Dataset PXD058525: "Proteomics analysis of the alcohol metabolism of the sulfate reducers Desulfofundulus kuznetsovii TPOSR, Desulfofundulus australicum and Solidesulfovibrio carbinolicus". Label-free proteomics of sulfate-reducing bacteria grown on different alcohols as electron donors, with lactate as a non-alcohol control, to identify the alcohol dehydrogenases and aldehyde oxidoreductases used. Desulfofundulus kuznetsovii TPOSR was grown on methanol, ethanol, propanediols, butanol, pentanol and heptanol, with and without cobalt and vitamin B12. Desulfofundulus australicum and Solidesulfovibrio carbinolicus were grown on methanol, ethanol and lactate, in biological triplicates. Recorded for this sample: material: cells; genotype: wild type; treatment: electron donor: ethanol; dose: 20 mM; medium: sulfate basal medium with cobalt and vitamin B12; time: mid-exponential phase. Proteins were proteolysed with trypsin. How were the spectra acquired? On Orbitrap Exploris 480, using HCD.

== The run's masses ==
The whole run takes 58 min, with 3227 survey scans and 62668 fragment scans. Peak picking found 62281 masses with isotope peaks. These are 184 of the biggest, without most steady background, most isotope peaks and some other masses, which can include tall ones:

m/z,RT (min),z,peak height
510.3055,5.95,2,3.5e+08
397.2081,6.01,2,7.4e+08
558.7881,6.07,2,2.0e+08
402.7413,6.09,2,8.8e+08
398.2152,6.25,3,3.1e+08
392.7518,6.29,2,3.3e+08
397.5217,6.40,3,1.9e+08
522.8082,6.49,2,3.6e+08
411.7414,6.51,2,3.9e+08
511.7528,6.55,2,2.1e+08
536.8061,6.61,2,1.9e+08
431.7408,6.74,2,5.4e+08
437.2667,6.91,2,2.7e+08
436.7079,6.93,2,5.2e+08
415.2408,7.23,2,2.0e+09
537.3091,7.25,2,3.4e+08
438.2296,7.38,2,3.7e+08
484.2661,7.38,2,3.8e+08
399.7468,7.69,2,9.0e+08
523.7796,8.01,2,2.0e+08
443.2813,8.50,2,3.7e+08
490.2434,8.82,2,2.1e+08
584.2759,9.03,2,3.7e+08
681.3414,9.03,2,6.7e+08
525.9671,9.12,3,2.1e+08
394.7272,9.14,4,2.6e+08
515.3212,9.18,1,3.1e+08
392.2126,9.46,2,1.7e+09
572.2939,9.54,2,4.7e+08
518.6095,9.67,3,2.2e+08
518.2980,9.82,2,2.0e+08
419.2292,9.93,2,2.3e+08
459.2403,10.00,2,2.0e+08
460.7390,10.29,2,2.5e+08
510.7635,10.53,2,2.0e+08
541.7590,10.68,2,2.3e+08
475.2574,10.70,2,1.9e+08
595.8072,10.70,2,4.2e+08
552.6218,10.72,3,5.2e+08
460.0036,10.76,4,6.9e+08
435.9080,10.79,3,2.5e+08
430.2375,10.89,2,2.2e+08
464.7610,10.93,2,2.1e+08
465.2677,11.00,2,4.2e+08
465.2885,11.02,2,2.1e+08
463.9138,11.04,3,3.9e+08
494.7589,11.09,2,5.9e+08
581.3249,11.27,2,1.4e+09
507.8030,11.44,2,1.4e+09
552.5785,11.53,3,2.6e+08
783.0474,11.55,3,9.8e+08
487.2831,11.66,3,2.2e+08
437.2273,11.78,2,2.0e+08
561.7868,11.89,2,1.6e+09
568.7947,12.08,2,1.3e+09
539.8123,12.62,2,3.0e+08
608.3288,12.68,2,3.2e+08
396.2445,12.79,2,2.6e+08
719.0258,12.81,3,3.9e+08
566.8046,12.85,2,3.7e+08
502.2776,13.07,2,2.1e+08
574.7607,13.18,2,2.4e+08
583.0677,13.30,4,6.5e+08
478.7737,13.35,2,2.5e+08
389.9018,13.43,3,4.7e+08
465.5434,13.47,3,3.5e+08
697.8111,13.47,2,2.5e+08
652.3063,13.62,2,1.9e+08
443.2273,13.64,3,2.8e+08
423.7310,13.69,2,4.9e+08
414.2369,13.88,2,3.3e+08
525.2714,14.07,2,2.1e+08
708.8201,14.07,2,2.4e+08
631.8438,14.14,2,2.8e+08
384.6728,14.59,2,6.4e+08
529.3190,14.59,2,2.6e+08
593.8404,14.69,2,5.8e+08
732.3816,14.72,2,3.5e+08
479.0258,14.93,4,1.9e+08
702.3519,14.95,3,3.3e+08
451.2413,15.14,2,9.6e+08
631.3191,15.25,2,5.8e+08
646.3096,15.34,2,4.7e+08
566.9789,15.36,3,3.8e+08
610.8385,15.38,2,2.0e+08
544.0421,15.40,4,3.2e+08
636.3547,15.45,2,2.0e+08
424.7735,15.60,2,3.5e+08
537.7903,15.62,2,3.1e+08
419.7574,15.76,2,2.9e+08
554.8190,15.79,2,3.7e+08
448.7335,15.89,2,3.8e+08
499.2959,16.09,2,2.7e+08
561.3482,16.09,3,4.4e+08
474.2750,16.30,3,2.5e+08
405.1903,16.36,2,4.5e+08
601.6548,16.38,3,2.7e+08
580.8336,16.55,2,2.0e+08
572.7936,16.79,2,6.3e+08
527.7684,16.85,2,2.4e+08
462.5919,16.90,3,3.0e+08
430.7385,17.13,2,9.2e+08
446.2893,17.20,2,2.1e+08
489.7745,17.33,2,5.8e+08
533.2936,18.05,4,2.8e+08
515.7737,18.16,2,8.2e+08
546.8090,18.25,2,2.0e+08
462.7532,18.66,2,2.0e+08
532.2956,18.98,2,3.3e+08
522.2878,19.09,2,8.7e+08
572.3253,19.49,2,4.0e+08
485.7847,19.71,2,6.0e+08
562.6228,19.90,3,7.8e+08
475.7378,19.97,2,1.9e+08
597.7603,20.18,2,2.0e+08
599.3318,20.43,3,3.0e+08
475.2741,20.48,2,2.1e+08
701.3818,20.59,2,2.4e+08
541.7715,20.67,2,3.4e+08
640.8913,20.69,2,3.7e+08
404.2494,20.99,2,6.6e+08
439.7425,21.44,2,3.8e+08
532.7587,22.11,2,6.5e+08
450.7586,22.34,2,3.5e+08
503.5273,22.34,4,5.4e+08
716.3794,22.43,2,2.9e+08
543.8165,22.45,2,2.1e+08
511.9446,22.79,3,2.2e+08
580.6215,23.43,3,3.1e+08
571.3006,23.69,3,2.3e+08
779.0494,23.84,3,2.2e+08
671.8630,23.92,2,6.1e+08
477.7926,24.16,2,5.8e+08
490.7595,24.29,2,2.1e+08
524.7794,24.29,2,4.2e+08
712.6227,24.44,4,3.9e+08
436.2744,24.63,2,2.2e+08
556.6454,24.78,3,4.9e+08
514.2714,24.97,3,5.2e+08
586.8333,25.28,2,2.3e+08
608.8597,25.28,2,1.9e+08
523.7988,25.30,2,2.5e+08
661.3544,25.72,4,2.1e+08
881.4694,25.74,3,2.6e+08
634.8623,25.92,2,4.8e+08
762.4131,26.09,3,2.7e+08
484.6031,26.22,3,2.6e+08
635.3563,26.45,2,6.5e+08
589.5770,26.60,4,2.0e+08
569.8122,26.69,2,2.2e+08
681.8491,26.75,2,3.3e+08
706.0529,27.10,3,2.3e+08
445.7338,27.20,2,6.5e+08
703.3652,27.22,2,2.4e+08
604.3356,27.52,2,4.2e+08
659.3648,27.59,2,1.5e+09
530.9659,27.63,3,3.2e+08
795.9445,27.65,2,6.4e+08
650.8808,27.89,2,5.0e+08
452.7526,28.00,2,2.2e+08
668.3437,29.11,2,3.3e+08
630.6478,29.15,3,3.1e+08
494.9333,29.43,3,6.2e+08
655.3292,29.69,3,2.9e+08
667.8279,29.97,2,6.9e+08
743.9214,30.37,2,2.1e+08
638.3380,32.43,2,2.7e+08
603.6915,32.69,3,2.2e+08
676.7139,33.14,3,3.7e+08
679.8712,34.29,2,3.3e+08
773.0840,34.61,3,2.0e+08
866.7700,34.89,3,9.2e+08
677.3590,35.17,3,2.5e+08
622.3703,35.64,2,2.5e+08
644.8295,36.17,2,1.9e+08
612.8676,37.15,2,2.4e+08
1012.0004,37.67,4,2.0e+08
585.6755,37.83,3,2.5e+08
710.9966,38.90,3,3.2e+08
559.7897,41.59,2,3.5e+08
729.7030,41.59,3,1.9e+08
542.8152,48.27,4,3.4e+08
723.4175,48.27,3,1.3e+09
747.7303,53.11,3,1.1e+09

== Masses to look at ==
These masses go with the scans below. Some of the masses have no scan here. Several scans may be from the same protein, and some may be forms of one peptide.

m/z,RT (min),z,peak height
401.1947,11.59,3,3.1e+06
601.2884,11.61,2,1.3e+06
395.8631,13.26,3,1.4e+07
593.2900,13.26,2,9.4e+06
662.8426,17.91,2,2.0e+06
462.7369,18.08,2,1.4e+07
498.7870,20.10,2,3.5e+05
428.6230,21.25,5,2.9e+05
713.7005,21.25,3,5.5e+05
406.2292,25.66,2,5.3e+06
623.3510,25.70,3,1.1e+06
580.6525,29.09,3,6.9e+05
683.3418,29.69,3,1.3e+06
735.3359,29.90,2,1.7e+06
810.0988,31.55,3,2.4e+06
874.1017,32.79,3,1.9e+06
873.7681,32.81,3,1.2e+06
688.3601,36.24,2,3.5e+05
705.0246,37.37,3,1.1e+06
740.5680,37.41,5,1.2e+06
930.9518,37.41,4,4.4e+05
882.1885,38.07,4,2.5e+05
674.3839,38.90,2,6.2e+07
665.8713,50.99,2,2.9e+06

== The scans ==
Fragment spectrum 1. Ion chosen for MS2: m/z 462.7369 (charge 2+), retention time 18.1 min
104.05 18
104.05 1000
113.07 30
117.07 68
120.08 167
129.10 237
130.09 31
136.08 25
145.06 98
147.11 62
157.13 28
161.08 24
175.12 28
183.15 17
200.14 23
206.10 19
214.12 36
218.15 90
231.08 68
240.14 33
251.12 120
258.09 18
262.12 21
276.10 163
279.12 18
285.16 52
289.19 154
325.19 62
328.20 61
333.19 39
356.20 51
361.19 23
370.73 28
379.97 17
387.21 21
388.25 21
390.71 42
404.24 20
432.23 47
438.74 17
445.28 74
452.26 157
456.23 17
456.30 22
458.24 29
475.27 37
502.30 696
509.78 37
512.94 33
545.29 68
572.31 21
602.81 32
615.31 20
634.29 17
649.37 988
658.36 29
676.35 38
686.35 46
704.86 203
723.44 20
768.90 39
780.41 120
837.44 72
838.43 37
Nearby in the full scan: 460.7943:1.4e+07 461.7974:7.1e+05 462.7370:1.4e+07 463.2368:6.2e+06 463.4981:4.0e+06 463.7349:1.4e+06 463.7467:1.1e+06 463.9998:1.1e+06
Best hit: SGMFGGVAAK
Posterior probability: 0.99
Source protein: L-glutamate gamma-semialdehyde dehydrogenase (C3Y92_01280, A0A4V0YQD7, Solidesulfovibrio carbinolicus)
Annotation: y1 = 147.11, y2 = 218.15, y3 = 289.19, y4 = 388.25, y5 = 445.28, y6 = 502.30, y7 = 649.37, y7²⁺ = 325.19, y8 = 780.41, y8²⁺ = 390.71, y9 = 837.44, b2 = 145.06, b3 = 276.10, y1-H2O = 129.10, y1-NH3 = 130.09, y2-H2O = 200.14, b3-H2O = 258.09, a2 = 117.07, GGV internal = 214.12, MF-CO internal = 251.12, FGG internal = 262.12, MF internal = 279.12, GGVA internal = 285.16, FGGV internal = 361.19, imm(M) = 104.05, imm(F) = 120.08

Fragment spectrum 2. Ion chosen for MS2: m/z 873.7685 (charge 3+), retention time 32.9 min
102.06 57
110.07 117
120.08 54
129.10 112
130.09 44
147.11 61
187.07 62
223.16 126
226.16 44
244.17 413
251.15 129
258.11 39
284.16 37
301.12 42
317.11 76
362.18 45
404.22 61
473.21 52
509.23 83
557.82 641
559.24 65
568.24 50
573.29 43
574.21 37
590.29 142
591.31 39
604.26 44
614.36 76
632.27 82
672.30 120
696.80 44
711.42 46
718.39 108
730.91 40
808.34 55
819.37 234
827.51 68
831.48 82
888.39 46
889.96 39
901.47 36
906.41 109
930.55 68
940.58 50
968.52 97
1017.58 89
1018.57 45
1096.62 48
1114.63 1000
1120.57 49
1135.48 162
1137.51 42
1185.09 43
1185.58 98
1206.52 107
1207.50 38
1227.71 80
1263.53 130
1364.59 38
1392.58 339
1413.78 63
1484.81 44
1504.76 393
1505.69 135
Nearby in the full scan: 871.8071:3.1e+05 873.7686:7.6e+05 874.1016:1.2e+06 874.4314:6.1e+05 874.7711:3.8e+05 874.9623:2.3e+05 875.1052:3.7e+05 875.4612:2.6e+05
Best hit: HIEEYFSGGDAGEIPSVLKWGAEK
Posterior probability: 0.99
Source protein: L-glutamate gamma-semialdehyde dehydrogenase (C3Y92_01280, A0A4V0YQD7, Solidesulfovibrio carbinolicus)
Annotation: y1 = 147.11, y4 = 404.22, y5 = 590.29, y6 = 718.39, y7 = 831.48, y8 = 930.55, y9 = 1017.58, y10 = 1114.63, y10²⁺ = 557.82, y11 = 1227.71, y11²⁺ = 614.36, y13 = 1413.78, y14 = 1484.81, y21²⁺ = 1120.57, y22²⁺ = 1185.09, b2 = 251.15, b4 = 509.23, b5 = 672.30, b6 = 819.37, b7 = 906.41, b10 = 1135.48, b10²⁺ = 568.24, b11 = 1206.52, b12 = 1263.53, b12²⁺ = 632.27, b13 = 1392.58, b13²⁺ = 696.80, b14 = 1505.69, y1-H2O = 129.10, y1-NH3 = 130.09, y10-H2O = 1096.62, b3-H2O = 362.18, b7-H2O = 888.39, b8-H2O²⁺ = 473.21, b10-H2O²⁺ = 559.24, a2 = 223.16, a13 = 1364.59, DA internal = 187.07, AGE internal = 258.11, PSV internal = 284.16, GGDA internal = 301.12, SGGD internal = 317.11, PSVLKW internal = 711.42, imm(E) = 102.06, imm(H) = 110.07, imm(F) = 120.08

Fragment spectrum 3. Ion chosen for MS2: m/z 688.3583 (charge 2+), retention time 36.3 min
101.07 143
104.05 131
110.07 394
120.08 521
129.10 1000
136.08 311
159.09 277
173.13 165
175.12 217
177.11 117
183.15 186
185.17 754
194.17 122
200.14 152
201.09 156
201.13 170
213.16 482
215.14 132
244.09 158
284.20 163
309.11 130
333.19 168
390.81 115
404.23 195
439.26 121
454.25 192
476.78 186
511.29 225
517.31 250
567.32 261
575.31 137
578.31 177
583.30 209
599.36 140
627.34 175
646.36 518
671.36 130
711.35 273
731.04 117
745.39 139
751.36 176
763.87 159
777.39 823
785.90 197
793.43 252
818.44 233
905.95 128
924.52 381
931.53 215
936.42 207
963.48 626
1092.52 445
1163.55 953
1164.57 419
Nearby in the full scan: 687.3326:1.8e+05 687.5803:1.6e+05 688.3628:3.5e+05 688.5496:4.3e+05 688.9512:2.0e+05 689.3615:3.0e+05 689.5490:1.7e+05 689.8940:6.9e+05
Best hit: LVAEWMELAASR
Posterior probability: 0.99
Source protein: SAM-dependent methyltransferase (C3Y92_12805, A0A4P6HRX3, Solidesulfovibrio carbinolicus)
Annotation: y1 = 175.12, y3 = 333.19, y4 = 404.23, y5 = 517.31, y6 = 646.36, y7 = 777.39, y8 = 963.48, y9 = 1092.52, y10 = 1163.55, b2 = 213.16, b3 = 284.20, a2 = 185.17, AE internal = 201.09, imm(M) = 104.05, imm(W) = 159.09

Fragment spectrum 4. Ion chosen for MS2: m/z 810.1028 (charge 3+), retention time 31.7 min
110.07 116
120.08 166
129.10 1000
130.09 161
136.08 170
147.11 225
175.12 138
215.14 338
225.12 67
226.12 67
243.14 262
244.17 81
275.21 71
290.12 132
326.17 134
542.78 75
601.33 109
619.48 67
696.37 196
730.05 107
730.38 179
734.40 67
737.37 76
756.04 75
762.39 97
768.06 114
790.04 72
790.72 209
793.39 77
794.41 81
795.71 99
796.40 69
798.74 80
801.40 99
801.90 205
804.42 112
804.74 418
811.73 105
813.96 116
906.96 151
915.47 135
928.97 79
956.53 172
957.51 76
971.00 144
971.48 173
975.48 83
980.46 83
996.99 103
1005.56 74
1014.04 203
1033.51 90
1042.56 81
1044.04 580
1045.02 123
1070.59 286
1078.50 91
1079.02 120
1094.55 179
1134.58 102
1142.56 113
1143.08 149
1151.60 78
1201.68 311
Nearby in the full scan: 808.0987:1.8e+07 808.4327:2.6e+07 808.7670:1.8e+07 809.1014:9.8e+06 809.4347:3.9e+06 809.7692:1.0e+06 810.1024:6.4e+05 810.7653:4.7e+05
Best hit: none found

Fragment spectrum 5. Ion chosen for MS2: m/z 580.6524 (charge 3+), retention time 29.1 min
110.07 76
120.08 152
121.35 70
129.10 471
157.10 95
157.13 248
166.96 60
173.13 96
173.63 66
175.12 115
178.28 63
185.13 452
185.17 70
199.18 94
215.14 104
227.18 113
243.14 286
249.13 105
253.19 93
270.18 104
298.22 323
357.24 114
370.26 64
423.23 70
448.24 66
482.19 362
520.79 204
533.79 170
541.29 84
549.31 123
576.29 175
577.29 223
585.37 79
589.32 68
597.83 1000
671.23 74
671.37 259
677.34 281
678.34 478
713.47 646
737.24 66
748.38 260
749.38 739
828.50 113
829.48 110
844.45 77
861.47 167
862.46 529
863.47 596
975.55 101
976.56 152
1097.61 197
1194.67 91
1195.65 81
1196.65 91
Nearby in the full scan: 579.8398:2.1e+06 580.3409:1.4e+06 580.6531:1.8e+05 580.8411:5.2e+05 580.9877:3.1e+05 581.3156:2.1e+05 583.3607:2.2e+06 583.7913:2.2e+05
Best hit: GVIEFPGPDDPSLLRK
Posterior probability: 0.99
Source protein: Type I-C CRISPR-associated protein Cas5 (cas5c, A0A4P6HK77, Solidesulfovibrio carbinolicus)
Annotation: y6 = 713.47, y6²⁺ = 357.24, y7 = 828.50, y9²⁺ = 520.79, y10 = 1097.61, y10²⁺ = 549.31, y11²⁺ = 597.83, y12²⁺ = 671.37, b2 = 157.10, b3 = 270.18, y11-NH3²⁺ = 589.32, a2 = 129.10, PGPDD internal = 482.19, imm(F) = 120.08

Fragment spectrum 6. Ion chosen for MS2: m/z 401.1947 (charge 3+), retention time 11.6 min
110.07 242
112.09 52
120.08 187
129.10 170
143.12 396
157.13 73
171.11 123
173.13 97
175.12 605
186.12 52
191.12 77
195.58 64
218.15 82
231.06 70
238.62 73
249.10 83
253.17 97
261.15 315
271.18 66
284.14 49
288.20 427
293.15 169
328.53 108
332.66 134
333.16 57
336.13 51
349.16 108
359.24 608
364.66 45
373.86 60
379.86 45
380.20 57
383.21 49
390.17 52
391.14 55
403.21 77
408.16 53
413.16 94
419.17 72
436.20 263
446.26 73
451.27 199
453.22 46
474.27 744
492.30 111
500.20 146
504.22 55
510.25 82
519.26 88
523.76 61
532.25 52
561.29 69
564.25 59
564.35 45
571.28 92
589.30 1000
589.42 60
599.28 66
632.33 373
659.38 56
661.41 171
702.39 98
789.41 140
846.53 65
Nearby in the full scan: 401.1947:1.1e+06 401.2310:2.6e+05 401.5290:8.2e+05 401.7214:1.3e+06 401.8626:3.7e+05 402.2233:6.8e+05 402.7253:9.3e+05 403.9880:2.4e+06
Best hit: M(+15.99)QHSLDDAIR
Posterior probability: 0.99
Source protein: L-glutamate gamma-semialdehyde dehydrogenase (C3Y92_01280, A0A4V0YQD7, Solidesulfovibrio carbinolicus)
Annotation: y1 = 175.12, y2 = 288.20, y3 = 359.24, y4 = 474.27, y5 = 589.30, y6 = 702.39, y7 = 789.41, b3 = 413.16, b4 = 500.20, b6²⁺ = 364.66, y2-NH3 = 271.18, y5-H2O = 571.28, y9-NH3²⁺ = 519.26, b3-CH4SO = 349.16, b4-CH4SO = 436.20, prec-CH4SO³⁺ = 379.86, DD internal = 231.06, imm(H) = 110.07, imm(R-NH3) = 112.09, prec-CH4SO³⁺ 13C = 380.20

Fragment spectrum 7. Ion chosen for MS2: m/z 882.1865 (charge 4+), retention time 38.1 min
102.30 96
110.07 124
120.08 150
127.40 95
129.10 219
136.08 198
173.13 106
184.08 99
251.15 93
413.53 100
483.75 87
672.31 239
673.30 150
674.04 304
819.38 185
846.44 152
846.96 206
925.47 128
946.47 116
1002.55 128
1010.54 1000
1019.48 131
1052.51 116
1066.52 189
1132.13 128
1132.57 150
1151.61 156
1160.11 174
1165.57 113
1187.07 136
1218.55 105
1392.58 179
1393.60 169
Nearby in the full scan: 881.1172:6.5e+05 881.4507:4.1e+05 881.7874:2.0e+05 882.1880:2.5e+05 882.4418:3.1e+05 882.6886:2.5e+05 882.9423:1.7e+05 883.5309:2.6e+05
Best hit: HIEEYFSGGDAGEIPSVLKWGAEKSGMFGGVAAK picked at isotope +1
Posterior probability: 0.60
Source protein: L-glutamate gamma-semialdehyde dehydrogenase (C3Y92_01280, A0A4V0YQD7, Solidesulfovibrio carbinolicus), if the peptide is right
Annotation: y20²⁺ = 1010.54, y20³⁺ = 674.04, y23²⁺ = 1160.11, b2 = 251.15, b5 = 672.31, b6 = 819.38, b13 = 1392.58, y1-H2O = 129.10, y23-NH3²⁺ = 1151.61, imm(H) = 110.07, imm(F) = 120.08, imm(Y) = 136.08

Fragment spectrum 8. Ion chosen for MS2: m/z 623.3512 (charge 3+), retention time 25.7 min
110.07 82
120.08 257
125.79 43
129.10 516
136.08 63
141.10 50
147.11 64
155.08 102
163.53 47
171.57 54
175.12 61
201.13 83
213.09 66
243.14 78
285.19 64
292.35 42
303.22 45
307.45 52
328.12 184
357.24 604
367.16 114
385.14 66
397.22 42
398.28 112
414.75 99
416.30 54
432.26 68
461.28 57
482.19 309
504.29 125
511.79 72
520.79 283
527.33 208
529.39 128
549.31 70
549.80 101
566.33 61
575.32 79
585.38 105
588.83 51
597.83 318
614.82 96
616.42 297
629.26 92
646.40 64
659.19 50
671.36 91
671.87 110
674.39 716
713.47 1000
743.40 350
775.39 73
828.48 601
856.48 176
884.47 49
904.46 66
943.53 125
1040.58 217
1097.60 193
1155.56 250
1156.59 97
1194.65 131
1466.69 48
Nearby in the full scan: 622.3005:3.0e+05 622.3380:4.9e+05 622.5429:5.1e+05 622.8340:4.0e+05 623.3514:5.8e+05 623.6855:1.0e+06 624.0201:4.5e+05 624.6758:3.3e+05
Relative to scan 5, the neutral mass is about 128.10 Da heavier. Recurring here: that scan's y6, y6²⁺, y9²⁺, y10, y10²⁺, y11²⁺ and y12²⁺. Moved by the same mass: scan 5's b2 to 285.19 (b3 here), b3 to 398.28 (b4 here).
Best hit: KGVIEFPGPDDPSLLRK
Posterior probability: 0.99
Source protein: Type I-C CRISPR-associated protein Cas5 (cas5c, A0A4P6HK77, Solidesulfovibrio carbinolicus)
Annotation: y1 = 147.11, y2 = 303.22, y3 = 416.30, y4 = 529.39, y5 = 616.42, y6 = 713.47, y6²⁺ = 357.24, y7²⁺ = 414.75, y8 = 943.53, y9 = 1040.58, y9²⁺ = 520.79, y10 = 1097.60, y10²⁺ = 549.31, y11 = 1194.65, y11²⁺ = 597.83, y12²⁺ = 671.36, b3 = 285.19, b4 = 398.28, b5 = 527.33, b6 = 674.39, b8 = 828.48, b11 = 1155.56, y1-H2O = 129.10, y9-H2O²⁺ = 511.79, y11-H2O²⁺ = 588.83, PG internal = 155.08, SL internal = 201.13, PD internal = 213.09, IE internal = 243.14, PDD internal = 328.12, PGPD internal = 367.16, GPDD internal = 385.14, PGPDD internal = 482.19, imm(F) = 120.08

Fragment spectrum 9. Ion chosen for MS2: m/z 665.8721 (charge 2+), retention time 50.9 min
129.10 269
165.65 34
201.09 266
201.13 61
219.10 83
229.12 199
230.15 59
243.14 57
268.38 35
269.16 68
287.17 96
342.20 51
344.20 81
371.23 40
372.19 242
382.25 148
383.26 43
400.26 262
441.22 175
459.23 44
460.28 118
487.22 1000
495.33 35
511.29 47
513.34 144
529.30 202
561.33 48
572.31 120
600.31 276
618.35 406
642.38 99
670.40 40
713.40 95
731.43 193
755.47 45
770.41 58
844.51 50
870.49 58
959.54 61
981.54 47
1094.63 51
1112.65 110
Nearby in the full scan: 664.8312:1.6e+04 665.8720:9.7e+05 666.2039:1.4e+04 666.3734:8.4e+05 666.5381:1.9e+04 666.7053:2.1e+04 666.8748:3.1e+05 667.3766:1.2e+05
Best hit: (-17.03)-QFLDLLGTKIEA
Posterior probability: 0.99
Source protein: Protease (C3Y92_13790, A0A4P6HNA2, Solidesulfovibrio carbinolicus)
Annotation: y2 = 219.10, y4 = 460.28, y5 = 561.33, y6 = 618.35, y7 = 731.43, y8 = 844.51, y9 = 959.54, b3 = 372.19, b4 = 487.22, b5 = 600.31, b7 = 770.41, b10 = 1112.65, y2-H2O = 201.09, b9-H2O = 981.54, b10-H2O = 1094.63, a3 = 344.20, a5 = 572.31, LD-CO internal = 201.13, LD internal = 229.12, IE internal = 243.14, GTK-H2O internal = 269.16, GTK internal = 287.17, LDL internal = 342.20, KIE internal = 371.23, LGTK internal = 400.26

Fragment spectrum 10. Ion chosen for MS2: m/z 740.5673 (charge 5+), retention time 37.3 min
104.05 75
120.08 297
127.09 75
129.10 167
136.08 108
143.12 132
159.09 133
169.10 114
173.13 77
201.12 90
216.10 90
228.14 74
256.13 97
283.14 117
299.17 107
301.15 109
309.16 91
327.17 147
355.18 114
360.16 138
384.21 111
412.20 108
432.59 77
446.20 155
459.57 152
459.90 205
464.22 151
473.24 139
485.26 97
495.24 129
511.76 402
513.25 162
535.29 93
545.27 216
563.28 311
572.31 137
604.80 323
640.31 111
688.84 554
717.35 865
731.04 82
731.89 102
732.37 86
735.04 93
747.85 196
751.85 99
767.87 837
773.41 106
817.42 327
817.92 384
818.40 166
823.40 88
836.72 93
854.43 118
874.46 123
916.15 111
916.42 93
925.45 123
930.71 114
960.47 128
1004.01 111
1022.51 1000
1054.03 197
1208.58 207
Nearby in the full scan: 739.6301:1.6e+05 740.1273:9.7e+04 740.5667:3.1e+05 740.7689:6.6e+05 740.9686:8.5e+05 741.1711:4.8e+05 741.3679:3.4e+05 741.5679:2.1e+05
Best hit: AGATYVGPNETFTNAVTSGNIVTGPAWPAHPQWMR
Posterior probability: 0.90
Source protein: Protease (C3Y92_13790, A0A4P6HNA2, Solidesulfovibrio carbinolicus)
Annotation: y6 = 854.43, y7 = 925.45, y7³⁺ = 309.16, y8 = 1022.51, y8²⁺ = 511.76, y9²⁺ = 604.80, y10²⁺ = 640.31, y11²⁺ = 688.84, y11³⁺ = 459.57, y13²⁺ = 767.87, y14²⁺ = 817.42, y14³⁺ = 545.27, b4 = 301.15, b5 = 464.22, b6 = 563.28, b8 = 717.35, b12 = 1208.58, b4-H2O = 283.14, b5-H2O = 446.20, a6 = 535.29, PA internal = 169.10, VT-CO internal = 173.13, VT internal = 201.12, TN internal = 216.10, NI internal = 228.14, TGP internal = 256.13, TGPA internal = 327.17, PAW internal = 355.18, TSGN internal = 360.16, PQW internal = 412.20, imm(M) = 104.05, imm(F) = 120.08, imm(Y) = 136.08, imm(W) = 159.09, y11³⁺ 13C = 459.90, y14²⁺ 13C = 817.92

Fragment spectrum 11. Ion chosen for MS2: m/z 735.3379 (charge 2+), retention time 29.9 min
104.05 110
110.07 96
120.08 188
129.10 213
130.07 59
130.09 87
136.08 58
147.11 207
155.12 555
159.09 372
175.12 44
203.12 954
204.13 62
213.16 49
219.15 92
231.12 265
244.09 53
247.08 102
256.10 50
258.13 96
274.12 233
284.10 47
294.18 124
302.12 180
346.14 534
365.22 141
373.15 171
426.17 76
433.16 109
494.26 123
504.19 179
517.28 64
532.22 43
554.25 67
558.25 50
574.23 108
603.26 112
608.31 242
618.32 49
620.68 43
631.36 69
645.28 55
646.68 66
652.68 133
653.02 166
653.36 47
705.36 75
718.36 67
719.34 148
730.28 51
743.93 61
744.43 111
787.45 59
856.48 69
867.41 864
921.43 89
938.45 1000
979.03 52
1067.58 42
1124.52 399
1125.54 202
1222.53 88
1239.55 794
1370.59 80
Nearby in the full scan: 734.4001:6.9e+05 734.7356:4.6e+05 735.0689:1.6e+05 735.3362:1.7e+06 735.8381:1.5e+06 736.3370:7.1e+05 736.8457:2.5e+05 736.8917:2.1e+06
Best hit: VMDWAMQNEAFK
Posterior probability: 0.99
Source protein: L-glutamate gamma-semialdehyde dehydrogenase (C3Y92_01280, A0A4V0YQD7, Solidesulfovibrio carbinolicus)
Annotation: y1 = 147.11, y2 = 294.18, y3 = 365.22, y4 = 494.26, y5 = 608.31, y7 = 867.41, y8 = 938.45, y9 = 1124.52, y10 = 1239.55, y11 = 1370.59, b2 = 231.12, b3 = 346.14, b4 = 532.22, b5 = 603.26, y1-H2O = 129.10, y1-NH3 = 130.09, y6-H2O = 718.36, y6-NH3 = 719.34, y9-NH3²⁺ = 554.25, y10-NH3 = 1222.53, a2 = 203.12, NE internal = 244.09, MD internal = 247.08, WA internal = 258.13, DW-CO internal = 274.12, DW internal = 302.12, DWA internal = 373.15, MDW internal = 433.16, imm(M) = 104.05, imm(F) = 120.08, imm(W) = 159.09

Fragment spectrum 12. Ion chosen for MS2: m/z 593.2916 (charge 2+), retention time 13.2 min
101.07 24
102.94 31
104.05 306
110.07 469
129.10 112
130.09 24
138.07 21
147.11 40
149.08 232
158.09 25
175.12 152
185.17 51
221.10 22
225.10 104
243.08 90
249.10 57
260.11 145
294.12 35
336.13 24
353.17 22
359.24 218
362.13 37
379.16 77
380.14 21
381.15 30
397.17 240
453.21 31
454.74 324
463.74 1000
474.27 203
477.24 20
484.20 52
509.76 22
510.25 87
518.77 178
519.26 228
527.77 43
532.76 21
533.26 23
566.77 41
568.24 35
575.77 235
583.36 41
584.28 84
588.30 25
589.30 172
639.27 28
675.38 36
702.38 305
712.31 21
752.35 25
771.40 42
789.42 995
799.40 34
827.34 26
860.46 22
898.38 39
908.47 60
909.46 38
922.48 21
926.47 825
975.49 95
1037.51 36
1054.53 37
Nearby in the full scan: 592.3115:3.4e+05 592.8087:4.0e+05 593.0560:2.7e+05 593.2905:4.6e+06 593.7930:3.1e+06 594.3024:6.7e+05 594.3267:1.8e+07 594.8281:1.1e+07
Relative to scan 6, this peptide measures about 15.99 Da lighter. Shared peaks include that scan's y1, y3, y4, y5, y6 and y7. Moved by the same mass: scan 6's b3 to 397.17, b4 to 484.20.
Best hit: MQHSLDDAIR
Posterior probability: 0.99
Source protein: L-glutamate gamma-semialdehyde dehydrogenase (C3Y92_01280, A0A4V0YQD7, Solidesulfovibrio carbinolicus)
Annotation: y1 = 175.12, y3 = 359.24, y4 = 474.27, y5 = 589.30, y6 = 702.38, y7 = 789.42, y8 = 926.47, y8²⁺ = 463.74, y9 = 1054.53, y9²⁺ = 527.77, b2 = 260.11, b3 = 397.17, b4 = 484.20, b6 = 712.31, b7 = 827.34, b8 = 898.38, y1-NH3 = 158.09, y7-H2O = 771.40, y8-H2O = 908.47, y8-H2O²⁺ = 454.74, y9-NH3 = 1037.51, y9-H2O²⁺ = 518.77, y9-NH3²⁺ = 519.26, b2-NH3 = 243.08, b3-H2O = 379.16, b3-NH3 = 380.14, HS internal = 225.10, HSLD internal = 453.21, imm(Q) = 101.07, imm(M) = 104.05, imm(H) = 110.07

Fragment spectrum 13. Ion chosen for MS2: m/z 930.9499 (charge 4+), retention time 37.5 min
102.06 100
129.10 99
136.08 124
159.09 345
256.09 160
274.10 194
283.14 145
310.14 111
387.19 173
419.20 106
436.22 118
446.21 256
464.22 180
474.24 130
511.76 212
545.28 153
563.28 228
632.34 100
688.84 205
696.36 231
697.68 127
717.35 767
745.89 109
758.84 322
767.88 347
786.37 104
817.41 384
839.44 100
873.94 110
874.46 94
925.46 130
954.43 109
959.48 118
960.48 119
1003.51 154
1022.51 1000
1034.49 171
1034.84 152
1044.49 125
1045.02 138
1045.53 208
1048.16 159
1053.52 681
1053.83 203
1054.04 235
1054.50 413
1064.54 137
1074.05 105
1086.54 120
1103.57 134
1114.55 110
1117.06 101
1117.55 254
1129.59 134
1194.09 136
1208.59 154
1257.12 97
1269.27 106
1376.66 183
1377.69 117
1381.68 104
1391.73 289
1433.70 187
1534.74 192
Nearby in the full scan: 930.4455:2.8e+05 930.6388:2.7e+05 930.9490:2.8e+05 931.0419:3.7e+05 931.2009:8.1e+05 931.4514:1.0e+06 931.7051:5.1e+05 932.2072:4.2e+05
Best hit: AGATYVGPNETFTNAVTSGNIVTGPAWPAHPQWMR with a sodium ion in place of a proton (+21.982 Da) (unlocalised)
Posterior probability: 0.40
Source protein: Protease (C3Y92_13790, A0A4P6HNA2, Solidesulfovibrio carbinolicus), if the peptide is right
Annotation: y7 = 925.46, y8 = 1022.51, y8²⁺ = 511.76, y9 = 1208.59, y11 = 1376.66, y11²⁺ = 688.84, y12 = 1433.70, y13 = 1534.74, y13²⁺ = 767.88, y14²⁺ = 817.41, y14³⁺ = 545.28, y15²⁺ = 873.94, y17²⁺ = 959.48, y19²⁺ = 1053.52, y28³⁺ = 1034.49, y30³⁺ = 1086.54, b5 = 464.22, b6 = 563.28, b8 = 717.35, y6-NH3²⁺ = 419.20, y19-NH3²⁺ = 1045.02, y21-H2O²⁺ = 1129.59, b4-H2O = 283.14, b5-H2O = 446.21, a5 = 436.22, imm(Y) = 136.08, imm(W) = 159.09, y19-NH3²⁺ 13C = 1045.53

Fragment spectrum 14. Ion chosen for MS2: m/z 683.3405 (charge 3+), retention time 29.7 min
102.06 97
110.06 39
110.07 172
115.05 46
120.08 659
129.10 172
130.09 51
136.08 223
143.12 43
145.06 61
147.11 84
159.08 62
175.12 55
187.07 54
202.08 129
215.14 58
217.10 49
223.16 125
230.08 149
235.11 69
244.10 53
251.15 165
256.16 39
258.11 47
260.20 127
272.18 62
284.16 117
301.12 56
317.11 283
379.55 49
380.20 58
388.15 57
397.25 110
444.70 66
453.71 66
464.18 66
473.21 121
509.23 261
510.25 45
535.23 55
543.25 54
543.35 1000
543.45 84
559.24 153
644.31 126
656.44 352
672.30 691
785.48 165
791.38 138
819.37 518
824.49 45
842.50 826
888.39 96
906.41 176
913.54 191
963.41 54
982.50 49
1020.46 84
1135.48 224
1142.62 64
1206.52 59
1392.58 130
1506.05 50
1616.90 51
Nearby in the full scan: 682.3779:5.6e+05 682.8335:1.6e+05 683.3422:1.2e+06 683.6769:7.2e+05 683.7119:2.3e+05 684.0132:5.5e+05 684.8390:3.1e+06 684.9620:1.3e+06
Against scan 2, the neutral mass is about 571.28 Da lighter. Shared peaks include that scan's b4, b5, b6, b7, b10, b11, b13 and y1. Shifted by that mass, divided by the ion's charge: scan 2's y7 to 260.20 (y2 here), y10 to 543.35 (y5 here), y10²⁺ to 272.18 (y5²⁺ here), y11 to 656.44 (y6 here), y13 to 842.50 (y8 here).
Best hit: HIEEYFSGGDAGEIPSVLK
Posterior probability: 0.99
Source protein: L-glutamate gamma-semialdehyde dehydrogenase (C3Y92_01280, A0A4V0YQD7, Solidesulfovibrio carbinolicus)
Annotation: y1 = 147.11, y2 = 260.20, y5 = 543.35, y5²⁺ = 272.18, y6 = 656.44, y7 = 785.48, y8 = 842.50, y9 = 913.54, y12 = 1142.62, b2 = 251.15, b3 = 380.20, b4 = 509.23, b5 = 672.30, b6 = 819.37, b7 = 906.41, b7²⁺ = 453.71, b8 = 963.41, b9 = 1020.46, b10 = 1135.48, b11 = 1206.52, b13 = 1392.58, y1-H2O = 129.10, y1-NH3 = 130.09, y4-NH3²⁺ = 215.14, y8-H2O = 824.49, b7-H2O = 888.39, b7-H2O²⁺ = 444.70, b8-H2O²⁺ = 473.21, b10-H2O²⁺ = 559.24, a2 = 223.16, a5 = 644.31, a6 = 791.38, GG internal = 115.05, SG internal = 145.06, SGG internal = 202.08, FS-H2O internal = 217.10, GGD internal = 230.08, FS internal = 235.11, GDA internal = 244.10, AGE internal = 258.11, PSV internal = 284.16, GGDA internal = 301.12, SGGD internal = 317.11, IPSV internal = 397.25, imm(E) = 102.06, imm(H) = 110.07, imm(F) = 120.08, imm(Y) = 136.08

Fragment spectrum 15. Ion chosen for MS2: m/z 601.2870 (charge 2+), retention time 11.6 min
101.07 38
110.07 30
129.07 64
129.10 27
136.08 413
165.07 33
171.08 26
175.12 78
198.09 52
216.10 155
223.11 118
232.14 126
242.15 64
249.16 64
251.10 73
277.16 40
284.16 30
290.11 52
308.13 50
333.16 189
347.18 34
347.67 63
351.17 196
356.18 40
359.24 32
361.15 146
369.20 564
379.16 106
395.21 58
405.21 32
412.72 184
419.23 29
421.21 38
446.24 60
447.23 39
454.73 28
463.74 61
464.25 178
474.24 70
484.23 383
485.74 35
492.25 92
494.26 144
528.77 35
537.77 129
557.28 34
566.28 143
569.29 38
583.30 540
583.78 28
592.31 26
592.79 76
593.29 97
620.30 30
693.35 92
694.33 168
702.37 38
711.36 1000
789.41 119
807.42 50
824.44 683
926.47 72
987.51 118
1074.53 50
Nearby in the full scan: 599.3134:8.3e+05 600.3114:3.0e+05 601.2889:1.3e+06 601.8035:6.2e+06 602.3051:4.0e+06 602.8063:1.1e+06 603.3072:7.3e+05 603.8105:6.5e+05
The same neutral mass as scan 6, at another charge and at about the same time. Shared peaks include that scan's y1, y3, y6 and y7.
Best hit: M(+15.99)QHSLDDAIR
Posterior probability: 0.90
Source protein: L-glutamate gamma-semialdehyde dehydrogenase (C3Y92_01280, A0A4V0YQD7, Solidesulfovibrio carbinolicus)
Annotation: y1 = 175.12, y3 = 359.24, y6 = 702.37, y7 = 789.41, y7²⁺ = 395.21, y8 = 926.47, y8²⁺ = 463.74, y8-H2O²⁺ = 454.73, prec-CH4SO²⁺ = 569.29, imm(Q) = 101.07, imm(H) = 110.07

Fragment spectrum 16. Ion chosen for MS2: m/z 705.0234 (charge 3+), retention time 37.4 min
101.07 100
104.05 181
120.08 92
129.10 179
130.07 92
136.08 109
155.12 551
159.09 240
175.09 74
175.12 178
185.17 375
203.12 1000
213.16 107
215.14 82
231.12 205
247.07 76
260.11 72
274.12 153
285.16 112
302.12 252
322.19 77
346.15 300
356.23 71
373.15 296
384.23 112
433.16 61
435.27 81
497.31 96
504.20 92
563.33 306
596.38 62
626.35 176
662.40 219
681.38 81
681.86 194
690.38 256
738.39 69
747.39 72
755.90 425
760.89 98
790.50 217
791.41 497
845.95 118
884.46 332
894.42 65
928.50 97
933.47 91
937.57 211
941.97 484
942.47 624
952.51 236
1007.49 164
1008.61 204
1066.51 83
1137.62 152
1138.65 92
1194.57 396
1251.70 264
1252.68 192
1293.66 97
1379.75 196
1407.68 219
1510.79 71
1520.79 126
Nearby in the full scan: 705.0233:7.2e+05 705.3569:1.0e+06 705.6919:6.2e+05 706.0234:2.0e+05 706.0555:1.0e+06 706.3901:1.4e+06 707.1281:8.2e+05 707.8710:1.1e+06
Compared with scan 11, this peptide measures about 643.39 Da heavier. The peaks in common include that scan's b2 and b3. Shifted by that mass: that scan's y1 to 790.50 (y6 here), y2 to 937.57 (y7 here), y3 to 1008.61 (y8 here), y5 to 1251.70 (y10 here), y7 to 1510.79 (y12 here).
Best hit: VMDWAMQNEAFKVQLFR
Posterior probability: 0.99
Source protein: L-glutamate gamma-semialdehyde dehydrogenase (C3Y92_01280, A0A4V0YQD7, Solidesulfovibrio carbinolicus)
Annotation: y1 = 175.12, y2 = 322.19, y3 = 435.27, y4 = 563.33, y5 = 662.40, y6 = 790.50, y7 = 937.57, y8 = 1008.61, y10 = 1251.70, y10²⁺ = 626.35, y11 = 1379.75, y11²⁺ = 690.38, y12 = 1510.79, y12²⁺ = 755.90, y13²⁺ = 791.41, y14²⁺ = 884.46, y15²⁺ = 941.97, y16²⁺ = 1007.49, b2 = 231.12, b3 = 346.15, y11-H2O²⁺ = 681.38, y11-NH3²⁺ = 681.86, y12-NH3²⁺ = 747.39, y15-NH3²⁺ = 933.47, a2 = 203.12, MD internal = 247.07, MQ internal = 260.11, DW-CO internal = 274.12, DW internal = 302.12, KVQ internal = 356.23, DWA internal = 373.15, MDW internal = 433.16, imm(Q) = 101.07, imm(M) = 104.05, imm(F) = 120.08, imm(W) = 159.09, y15²⁺ 13C = 942.47

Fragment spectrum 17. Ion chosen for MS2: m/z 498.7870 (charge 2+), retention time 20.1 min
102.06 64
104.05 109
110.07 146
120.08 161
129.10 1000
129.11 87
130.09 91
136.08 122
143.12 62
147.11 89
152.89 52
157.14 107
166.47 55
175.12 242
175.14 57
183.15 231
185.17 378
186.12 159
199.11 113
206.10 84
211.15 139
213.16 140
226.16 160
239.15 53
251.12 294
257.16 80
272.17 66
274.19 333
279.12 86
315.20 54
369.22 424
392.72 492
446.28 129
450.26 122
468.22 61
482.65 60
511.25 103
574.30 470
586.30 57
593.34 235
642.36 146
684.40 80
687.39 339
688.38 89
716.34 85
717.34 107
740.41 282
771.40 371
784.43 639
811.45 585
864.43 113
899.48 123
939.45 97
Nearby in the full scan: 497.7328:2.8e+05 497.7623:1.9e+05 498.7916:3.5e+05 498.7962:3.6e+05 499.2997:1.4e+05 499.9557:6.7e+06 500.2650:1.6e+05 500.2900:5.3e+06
Best hit: GKAFFASIR
Posterior probability: 0.90
Source protein: L-glutamate gamma-semialdehyde dehydrogenase (C3Y92_01280, A0A4V0YQD7, Solidesulfovibrio carbinolicus)
Annotation: y1 = 175.12, y4 = 446.28, y5 = 593.34, y6 = 740.41, y7 = 811.45, b2 = 186.12, b3 = 257.16, b3-H2O = 239.15, imm(F) = 120.08, imm(R) = 129.11

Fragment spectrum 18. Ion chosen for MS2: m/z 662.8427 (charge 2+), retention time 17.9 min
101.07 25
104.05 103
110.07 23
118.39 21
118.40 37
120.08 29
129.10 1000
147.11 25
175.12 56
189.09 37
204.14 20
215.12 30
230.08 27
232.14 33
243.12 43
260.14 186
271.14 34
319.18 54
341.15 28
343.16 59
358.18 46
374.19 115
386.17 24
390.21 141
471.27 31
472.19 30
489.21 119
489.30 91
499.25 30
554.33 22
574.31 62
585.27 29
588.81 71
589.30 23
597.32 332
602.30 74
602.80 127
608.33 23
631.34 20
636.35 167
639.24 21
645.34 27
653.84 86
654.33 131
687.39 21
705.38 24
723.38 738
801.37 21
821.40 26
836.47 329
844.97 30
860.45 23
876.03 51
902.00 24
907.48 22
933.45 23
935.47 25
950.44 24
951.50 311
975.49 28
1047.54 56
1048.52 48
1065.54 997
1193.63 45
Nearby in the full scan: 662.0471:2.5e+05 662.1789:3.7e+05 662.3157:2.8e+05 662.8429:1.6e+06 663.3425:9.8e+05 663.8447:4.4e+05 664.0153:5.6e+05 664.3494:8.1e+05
Best hit: MKNDISFVASGR
Posterior probability: 0.99
Source protein: Type I-C CRISPR-associated protein Cas5 (cas5c, A0A4P6HK77, Solidesulfovibrio carbinolicus)
Annotation: y1 = 175.12, y2 = 232.14, y3 = 319.18, y4 = 390.21, y6 = 636.35, y7 = 723.38, y8 = 836.47, y9 = 951.50, y10 = 1065.54, y11 = 1193.63, y11²⁺ = 597.32, b2 = 260.14, b3 = 374.19, b5 = 602.30, b8 = 935.47, y5-H2O = 471.27, y7-H2O = 705.38, y10-NH3 = 1048.52, y11-NH3²⁺ = 588.81, b2-NH3 = 243.12, b4-NH3 = 472.19, b5-NH3 = 585.27, a5 = 574.31, a8 = 907.48, prec-H2O²⁺ = 653.84, prec-NH3²⁺ = 654.33, ND internal = 230.08, NDI internal = 343.16, KND internal = 358.18, imm(M) = 104.05, imm(F) = 120.08

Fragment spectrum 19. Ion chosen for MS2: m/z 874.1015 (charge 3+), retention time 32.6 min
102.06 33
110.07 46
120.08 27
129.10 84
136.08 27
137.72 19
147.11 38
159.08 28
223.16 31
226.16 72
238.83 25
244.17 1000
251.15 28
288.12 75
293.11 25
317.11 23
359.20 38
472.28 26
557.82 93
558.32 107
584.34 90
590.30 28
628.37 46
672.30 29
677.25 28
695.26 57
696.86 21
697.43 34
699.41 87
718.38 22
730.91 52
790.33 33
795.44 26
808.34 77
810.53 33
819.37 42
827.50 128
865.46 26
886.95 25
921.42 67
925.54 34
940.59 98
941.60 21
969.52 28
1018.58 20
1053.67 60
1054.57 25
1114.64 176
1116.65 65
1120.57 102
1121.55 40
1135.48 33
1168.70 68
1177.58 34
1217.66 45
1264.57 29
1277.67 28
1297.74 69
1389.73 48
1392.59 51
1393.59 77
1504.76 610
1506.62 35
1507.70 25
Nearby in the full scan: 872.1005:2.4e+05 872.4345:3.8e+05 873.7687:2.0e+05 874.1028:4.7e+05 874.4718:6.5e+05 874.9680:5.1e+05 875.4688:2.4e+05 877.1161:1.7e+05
Best hit: HIEEYFSGGDAGEIPSVLKWGAEK picked at isotope +1
Posterior probability: 0.90
Source protein: L-glutamate gamma-semialdehyde dehydrogenase (C3Y92_01280, A0A4V0YQD7, Solidesulfovibrio carbinolicus)
Annotation: y1 = 147.11, y5 = 590.30, y6 = 718.38, y10 = 1114.64, y10²⁺ = 557.82, y21²⁺ = 1120.57, b2 = 251.15, b5 = 672.30, b6 = 819.37, b10 = 1135.48, b13 = 1392.59, y1-H2O = 129.10, a2 = 223.16, imm(E) = 102.06, imm(H) = 110.07, imm(F) = 120.08, imm(Y) = 136.08, y10²⁺ 13C = 558.32, b13 13C = 1393.59

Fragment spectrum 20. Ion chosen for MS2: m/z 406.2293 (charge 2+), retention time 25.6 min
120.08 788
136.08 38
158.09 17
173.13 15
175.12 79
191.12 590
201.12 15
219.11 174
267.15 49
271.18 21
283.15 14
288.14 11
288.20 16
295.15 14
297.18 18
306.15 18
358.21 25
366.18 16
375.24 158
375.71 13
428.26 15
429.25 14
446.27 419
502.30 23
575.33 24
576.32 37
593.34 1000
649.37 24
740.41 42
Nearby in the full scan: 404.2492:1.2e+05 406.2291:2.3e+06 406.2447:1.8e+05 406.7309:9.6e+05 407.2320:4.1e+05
Relative to scan 17, this peptide measures about 185.12 Da lighter. Shared peaks include scan 17's y1, y4, y5 and y6.
Best hit: AFFASIR
Posterior probability: 0.99
Source protein: L-glutamate gamma-semialdehyde dehydrogenase (C3Y92_01280, A0A4V0YQD7, Solidesulfovibrio carbinolicus)
Annotation: y1 = 175.12, y2 = 288.20, y3 = 375.24, y4 = 446.27, y5 = 593.34, y5²⁺ = 297.18, y6 = 740.41, b2 = 219.11, b3 = 366.18, y1-NH3 = 158.09, y2-NH3 = 271.18, y3-NH3 = 358.21, y4-H2O = 428.26, y4-NH3 = 429.25, y5-H2O = 575.33, y5-NH3 = 576.32, a2 = 191.12, SI-CO internal = 173.13, SI internal = 201.12, FF-CO internal = 267.15, FAS-H2O internal = 288.14, FF internal = 295.15, FAS internal = 306.15, imm(F) = 120.08

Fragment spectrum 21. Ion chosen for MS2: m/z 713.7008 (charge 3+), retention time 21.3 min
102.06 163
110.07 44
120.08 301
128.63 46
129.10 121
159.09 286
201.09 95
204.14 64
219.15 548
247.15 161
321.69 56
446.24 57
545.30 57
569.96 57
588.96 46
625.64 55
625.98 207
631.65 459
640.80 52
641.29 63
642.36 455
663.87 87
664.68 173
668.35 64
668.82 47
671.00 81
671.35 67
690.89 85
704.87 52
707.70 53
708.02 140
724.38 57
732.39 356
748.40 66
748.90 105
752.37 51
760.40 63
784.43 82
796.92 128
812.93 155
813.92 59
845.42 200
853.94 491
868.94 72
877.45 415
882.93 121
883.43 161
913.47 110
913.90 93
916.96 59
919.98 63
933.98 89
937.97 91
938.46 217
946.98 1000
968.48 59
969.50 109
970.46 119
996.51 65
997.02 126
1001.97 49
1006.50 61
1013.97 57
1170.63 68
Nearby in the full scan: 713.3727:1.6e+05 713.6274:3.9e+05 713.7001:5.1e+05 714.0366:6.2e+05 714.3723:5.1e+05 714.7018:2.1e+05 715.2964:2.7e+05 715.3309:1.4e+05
Best hit: FVWNEHRPELAGDRIDGK
Posterior probability: 0.99
Source protein: Type I-C CRISPR-associated protein Cas5 (cas5c, A0A4P6HK77, Solidesulfovibrio carbinolicus)
Annotation: y2 = 204.14, y7 = 760.40, y11 = 1170.63, y12²⁺ = 663.87, y13²⁺ = 732.39, y14²⁺ = 796.92, y15²⁺ = 853.94, y16²⁺ = 946.98, y16³⁺ = 631.65, y17²⁺ = 996.51, y17³⁺ = 664.68, b2 = 247.15, b16²⁺ = 968.48, y1-H2O = 129.10, y16-H2O²⁺ = 937.97, y16-NH3²⁺ = 938.46, b14-H2O²⁺ = 845.42, a2 = 219.15, prec-H2O³⁺ = 707.70, prec-NH3³⁺ = 708.02, imm(E) = 102.06, imm(H) = 110.07, imm(F) = 120.08, imm(W) = 159.09

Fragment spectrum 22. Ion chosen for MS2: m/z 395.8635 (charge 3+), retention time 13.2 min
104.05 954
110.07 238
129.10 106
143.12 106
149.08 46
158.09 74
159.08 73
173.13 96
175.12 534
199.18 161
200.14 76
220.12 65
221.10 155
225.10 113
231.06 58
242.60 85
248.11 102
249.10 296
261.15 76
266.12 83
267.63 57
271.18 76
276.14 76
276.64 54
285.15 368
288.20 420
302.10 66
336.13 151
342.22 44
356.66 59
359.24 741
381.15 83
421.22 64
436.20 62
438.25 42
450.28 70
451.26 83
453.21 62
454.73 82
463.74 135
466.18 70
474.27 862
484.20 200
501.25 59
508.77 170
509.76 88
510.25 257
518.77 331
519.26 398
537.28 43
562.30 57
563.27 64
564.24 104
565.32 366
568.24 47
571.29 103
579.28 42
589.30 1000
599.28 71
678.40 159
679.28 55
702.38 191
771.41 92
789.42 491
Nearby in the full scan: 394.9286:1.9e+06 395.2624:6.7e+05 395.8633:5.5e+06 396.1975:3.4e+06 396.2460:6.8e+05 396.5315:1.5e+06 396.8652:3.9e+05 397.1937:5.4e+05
Same neutral mass as scan 12, in a different charge state and at about the same time. Shared peaks include scan 12's b4, y1, y3, y4, y5, y6, y7 and y8²⁺.
Best hit: MQHSLDDAIR
Posterior probability: 0.99
Source protein: L-glutamate gamma-semialdehyde dehydrogenase (C3Y92_01280, A0A4V0YQD7, Solidesulfovibrio carbinolicus)
Annotation: y1 = 175.12, y2 = 288.20, y3 = 359.24, y4 = 474.27, y5 = 589.30, y6 = 702.38, y7 = 789.42, y8²⁺ = 463.74, b4 = 484.20, b4²⁺ = 242.60, b6²⁺ = 356.66, y1-NH3 = 158.09, y2-NH3 = 271.18, y3-NH3 = 342.22, y5-H2O = 571.29, y7-H2O = 771.41, y8-H2O²⁺ = 454.73, y9-H2O²⁺ = 518.77, y9-NH3²⁺ = 519.26, b5-H2O = 579.28, HS internal = 225.10, DD internal = 231.06, QH internal = 266.12, DDA internal = 302.10, HSLD internal = 453.21, imm(M) = 104.05, imm(H) = 110.07

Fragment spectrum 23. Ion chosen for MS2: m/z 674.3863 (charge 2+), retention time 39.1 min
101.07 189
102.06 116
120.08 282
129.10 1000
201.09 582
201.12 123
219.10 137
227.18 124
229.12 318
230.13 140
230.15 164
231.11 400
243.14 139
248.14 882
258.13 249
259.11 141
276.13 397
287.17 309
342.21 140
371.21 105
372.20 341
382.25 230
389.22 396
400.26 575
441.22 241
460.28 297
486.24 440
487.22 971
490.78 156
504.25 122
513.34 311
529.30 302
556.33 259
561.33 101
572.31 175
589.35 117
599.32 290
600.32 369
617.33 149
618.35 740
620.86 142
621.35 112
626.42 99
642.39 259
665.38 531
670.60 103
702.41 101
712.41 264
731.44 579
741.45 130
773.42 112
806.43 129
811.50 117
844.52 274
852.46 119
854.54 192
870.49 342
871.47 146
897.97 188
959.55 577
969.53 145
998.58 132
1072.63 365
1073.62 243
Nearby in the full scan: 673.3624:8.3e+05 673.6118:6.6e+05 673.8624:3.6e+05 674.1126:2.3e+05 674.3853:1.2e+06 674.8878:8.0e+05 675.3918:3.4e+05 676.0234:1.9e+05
Relative to scan 9, this peptide measures about 17.03 Da heavier. The peaks in common include scan 9's y2, y4, y5, y6, y7, y8 and y9. Moved by the same mass: that scan's b3 to 389.22, b4 to 504.25, b5 to 617.33.
Best hit: QFLDLLGTKIEA
Posterior probability: 0.99
Source protein: Protease (C3Y92_13790, A0A4P6HNA2, Solidesulfovibrio carbinolicus)
Annotation: y2 = 219.10, y4 = 460.28, y5 = 561.33, y6 = 618.35, y7 = 731.44, y8 = 844.52, y9 = 959.55, y10 = 1072.63, b2 = 276.13, b3 = 389.22, b4 = 504.25, b5 = 617.33, y2-H2O = 201.09, b2-H2O = 258.13, b2-NH3 = 259.11, b3-H2O = 371.21, b3-NH3 = 372.20, b4-H2O = 486.24, b4-NH3 = 487.22, b5-H2O = 599.32, b5-NH3 = 600.32, b6-H2O = 712.41, b8-H2O = 870.49, b8-NH3 = 871.47, b9-H2O = 998.58, b10-H2O²⁺ = 556.33, b11-H2O²⁺ = 620.86, b11-NH3²⁺ = 621.35, a1 = 101.07, a2 = 248.14, prec-H2O²⁺ = 665.38, LD-CO internal = 201.12, LL internal = 227.18, LD internal = 229.12, IE internal = 243.14, GTK internal = 287.17, LGTK internal = 400.26, imm(E) = 102.06, imm(F) = 120.08

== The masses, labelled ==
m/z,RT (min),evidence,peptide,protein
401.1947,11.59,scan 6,M(+15.99)QHSLDDAIR,L-glutamate gamma-semialdehyde dehydrogenase (A0A4V0YQD7)
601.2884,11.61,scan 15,M(+15.99)QHSLDDAIR,L-glutamate gamma-semialdehyde dehydrogenase (A0A4V0YQD7)
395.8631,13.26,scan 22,MQHSLDDAIR,L-glutamate gamma-semialdehyde dehydrogenase (A0A4V0YQD7)
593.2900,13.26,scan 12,MQHSLDDAIR,L-glutamate gamma-semialdehyde dehydrogenase (A0A4V0YQD7)
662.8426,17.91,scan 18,MKNDISFVASGR,cas5c
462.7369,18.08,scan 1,SGMFGGVAAK,L-glutamate gamma-semialdehyde dehydrogenase (A0A4V0YQD7)
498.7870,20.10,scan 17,GKAFFASIR,L-glutamate gamma-semialdehyde dehydrogenase (A0A4V0YQD7)
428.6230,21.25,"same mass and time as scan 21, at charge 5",FVWNEHRPELAGDRIDGK,cas5c
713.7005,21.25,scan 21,FVWNEHRPELAGDRIDGK,cas5c
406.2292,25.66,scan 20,AFFASIR,L-glutamate gamma-semialdehyde dehydrogenase (A0A4V0YQD7)
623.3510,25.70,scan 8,KGVIEFPGPDDPSLLRK,cas5c
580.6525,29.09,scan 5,GVIEFPGPDDPSLLRK,cas5c
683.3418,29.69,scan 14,HIEEYFSGGDAGEIPSVLK,L-glutamate gamma-semialdehyde dehydrogenase (A0A4V0YQD7)
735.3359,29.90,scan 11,VMDWAMQNEAFK,L-glutamate gamma-semialdehyde dehydrogenase (A0A4V0YQD7)
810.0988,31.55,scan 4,unknown,-
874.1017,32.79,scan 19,HIEEYFSGGDAGEIPSVLKWGAEK picked at isotope +1,L-glutamate gamma-semialdehyde dehydrogenase (A0A4V0YQD7)
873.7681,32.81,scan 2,HIEEYFSGGDAGEIPSVLKWGAEK,L-glutamate gamma-semialdehyde dehydrogenase (A0A4V0YQD7)
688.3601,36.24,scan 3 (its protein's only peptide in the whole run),LVAEWMELAASR,SAM-dependent methyltransferase (A0A4P6HRX3) (rests on one peptide)
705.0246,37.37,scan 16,VMDWAMQNEAFKVQLFR,L-glutamate gamma-semialdehyde dehydrogenase (A0A4V0YQD7)
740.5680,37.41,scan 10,AGATYVGPNETFTNAVTSGNIVTGPAWPAHPQWMR,Protease (A0A4P6HNA2)
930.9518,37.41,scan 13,"AGATYVGPNETFTNAVTSGNIVTGPAWPAHPQWMR plus a sodium ion in place of a proton (+21.982 Da), site not determined (only a guess)","Protease (A0A4P6HNA2), if the peptide is right"
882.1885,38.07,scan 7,HIEEYFSGGDAGEIPSVLKWGAEKSGMFGGVAAK picked at isotope +1 (uncertain),"L-glutamate gamma-semialdehyde dehydrogenase (A0A4V0YQD7), if the peptide is right"
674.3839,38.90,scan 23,QFLDLLGTKIEA,Protease (A0A4P6HNA2)
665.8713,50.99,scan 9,(-17.03)-QFLDLLGTKIEA,Protease (A0A4P6HNA2)

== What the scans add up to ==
- Scans 1, 2, 6, 11, 12, 14, 15, 16, 17, 19, 20 and 22: 8 peptides of L-glutamate gamma-semialdehyde dehydrogenase (C3Y92_01280, A0A4V0YQD7, Solidesulfovibrio carbinolicus). These scans cover residues 1-10, 13-21, 37-53 and 70-103 of its 1004 residues. Scan 7 may belong here too.
- Scans 5, 8, 18 and 21: 4 peptides of Type I-C CRISPR-associated protein Cas5 (cas5c, A0A4P6HK77, Solidesulfovibrio carbinolicus). These scans cover residues 1-12, 100-117 and 194-210 of its 263 residues.
- Scans 9, 10 and 23: 2 peptides of Protease (C3Y92_13790, A0A4P6HNA2, Solidesulfovibrio carbinolicus). These scans cover residues 149-195 of its 195 residues. Scan 13 may belong here too.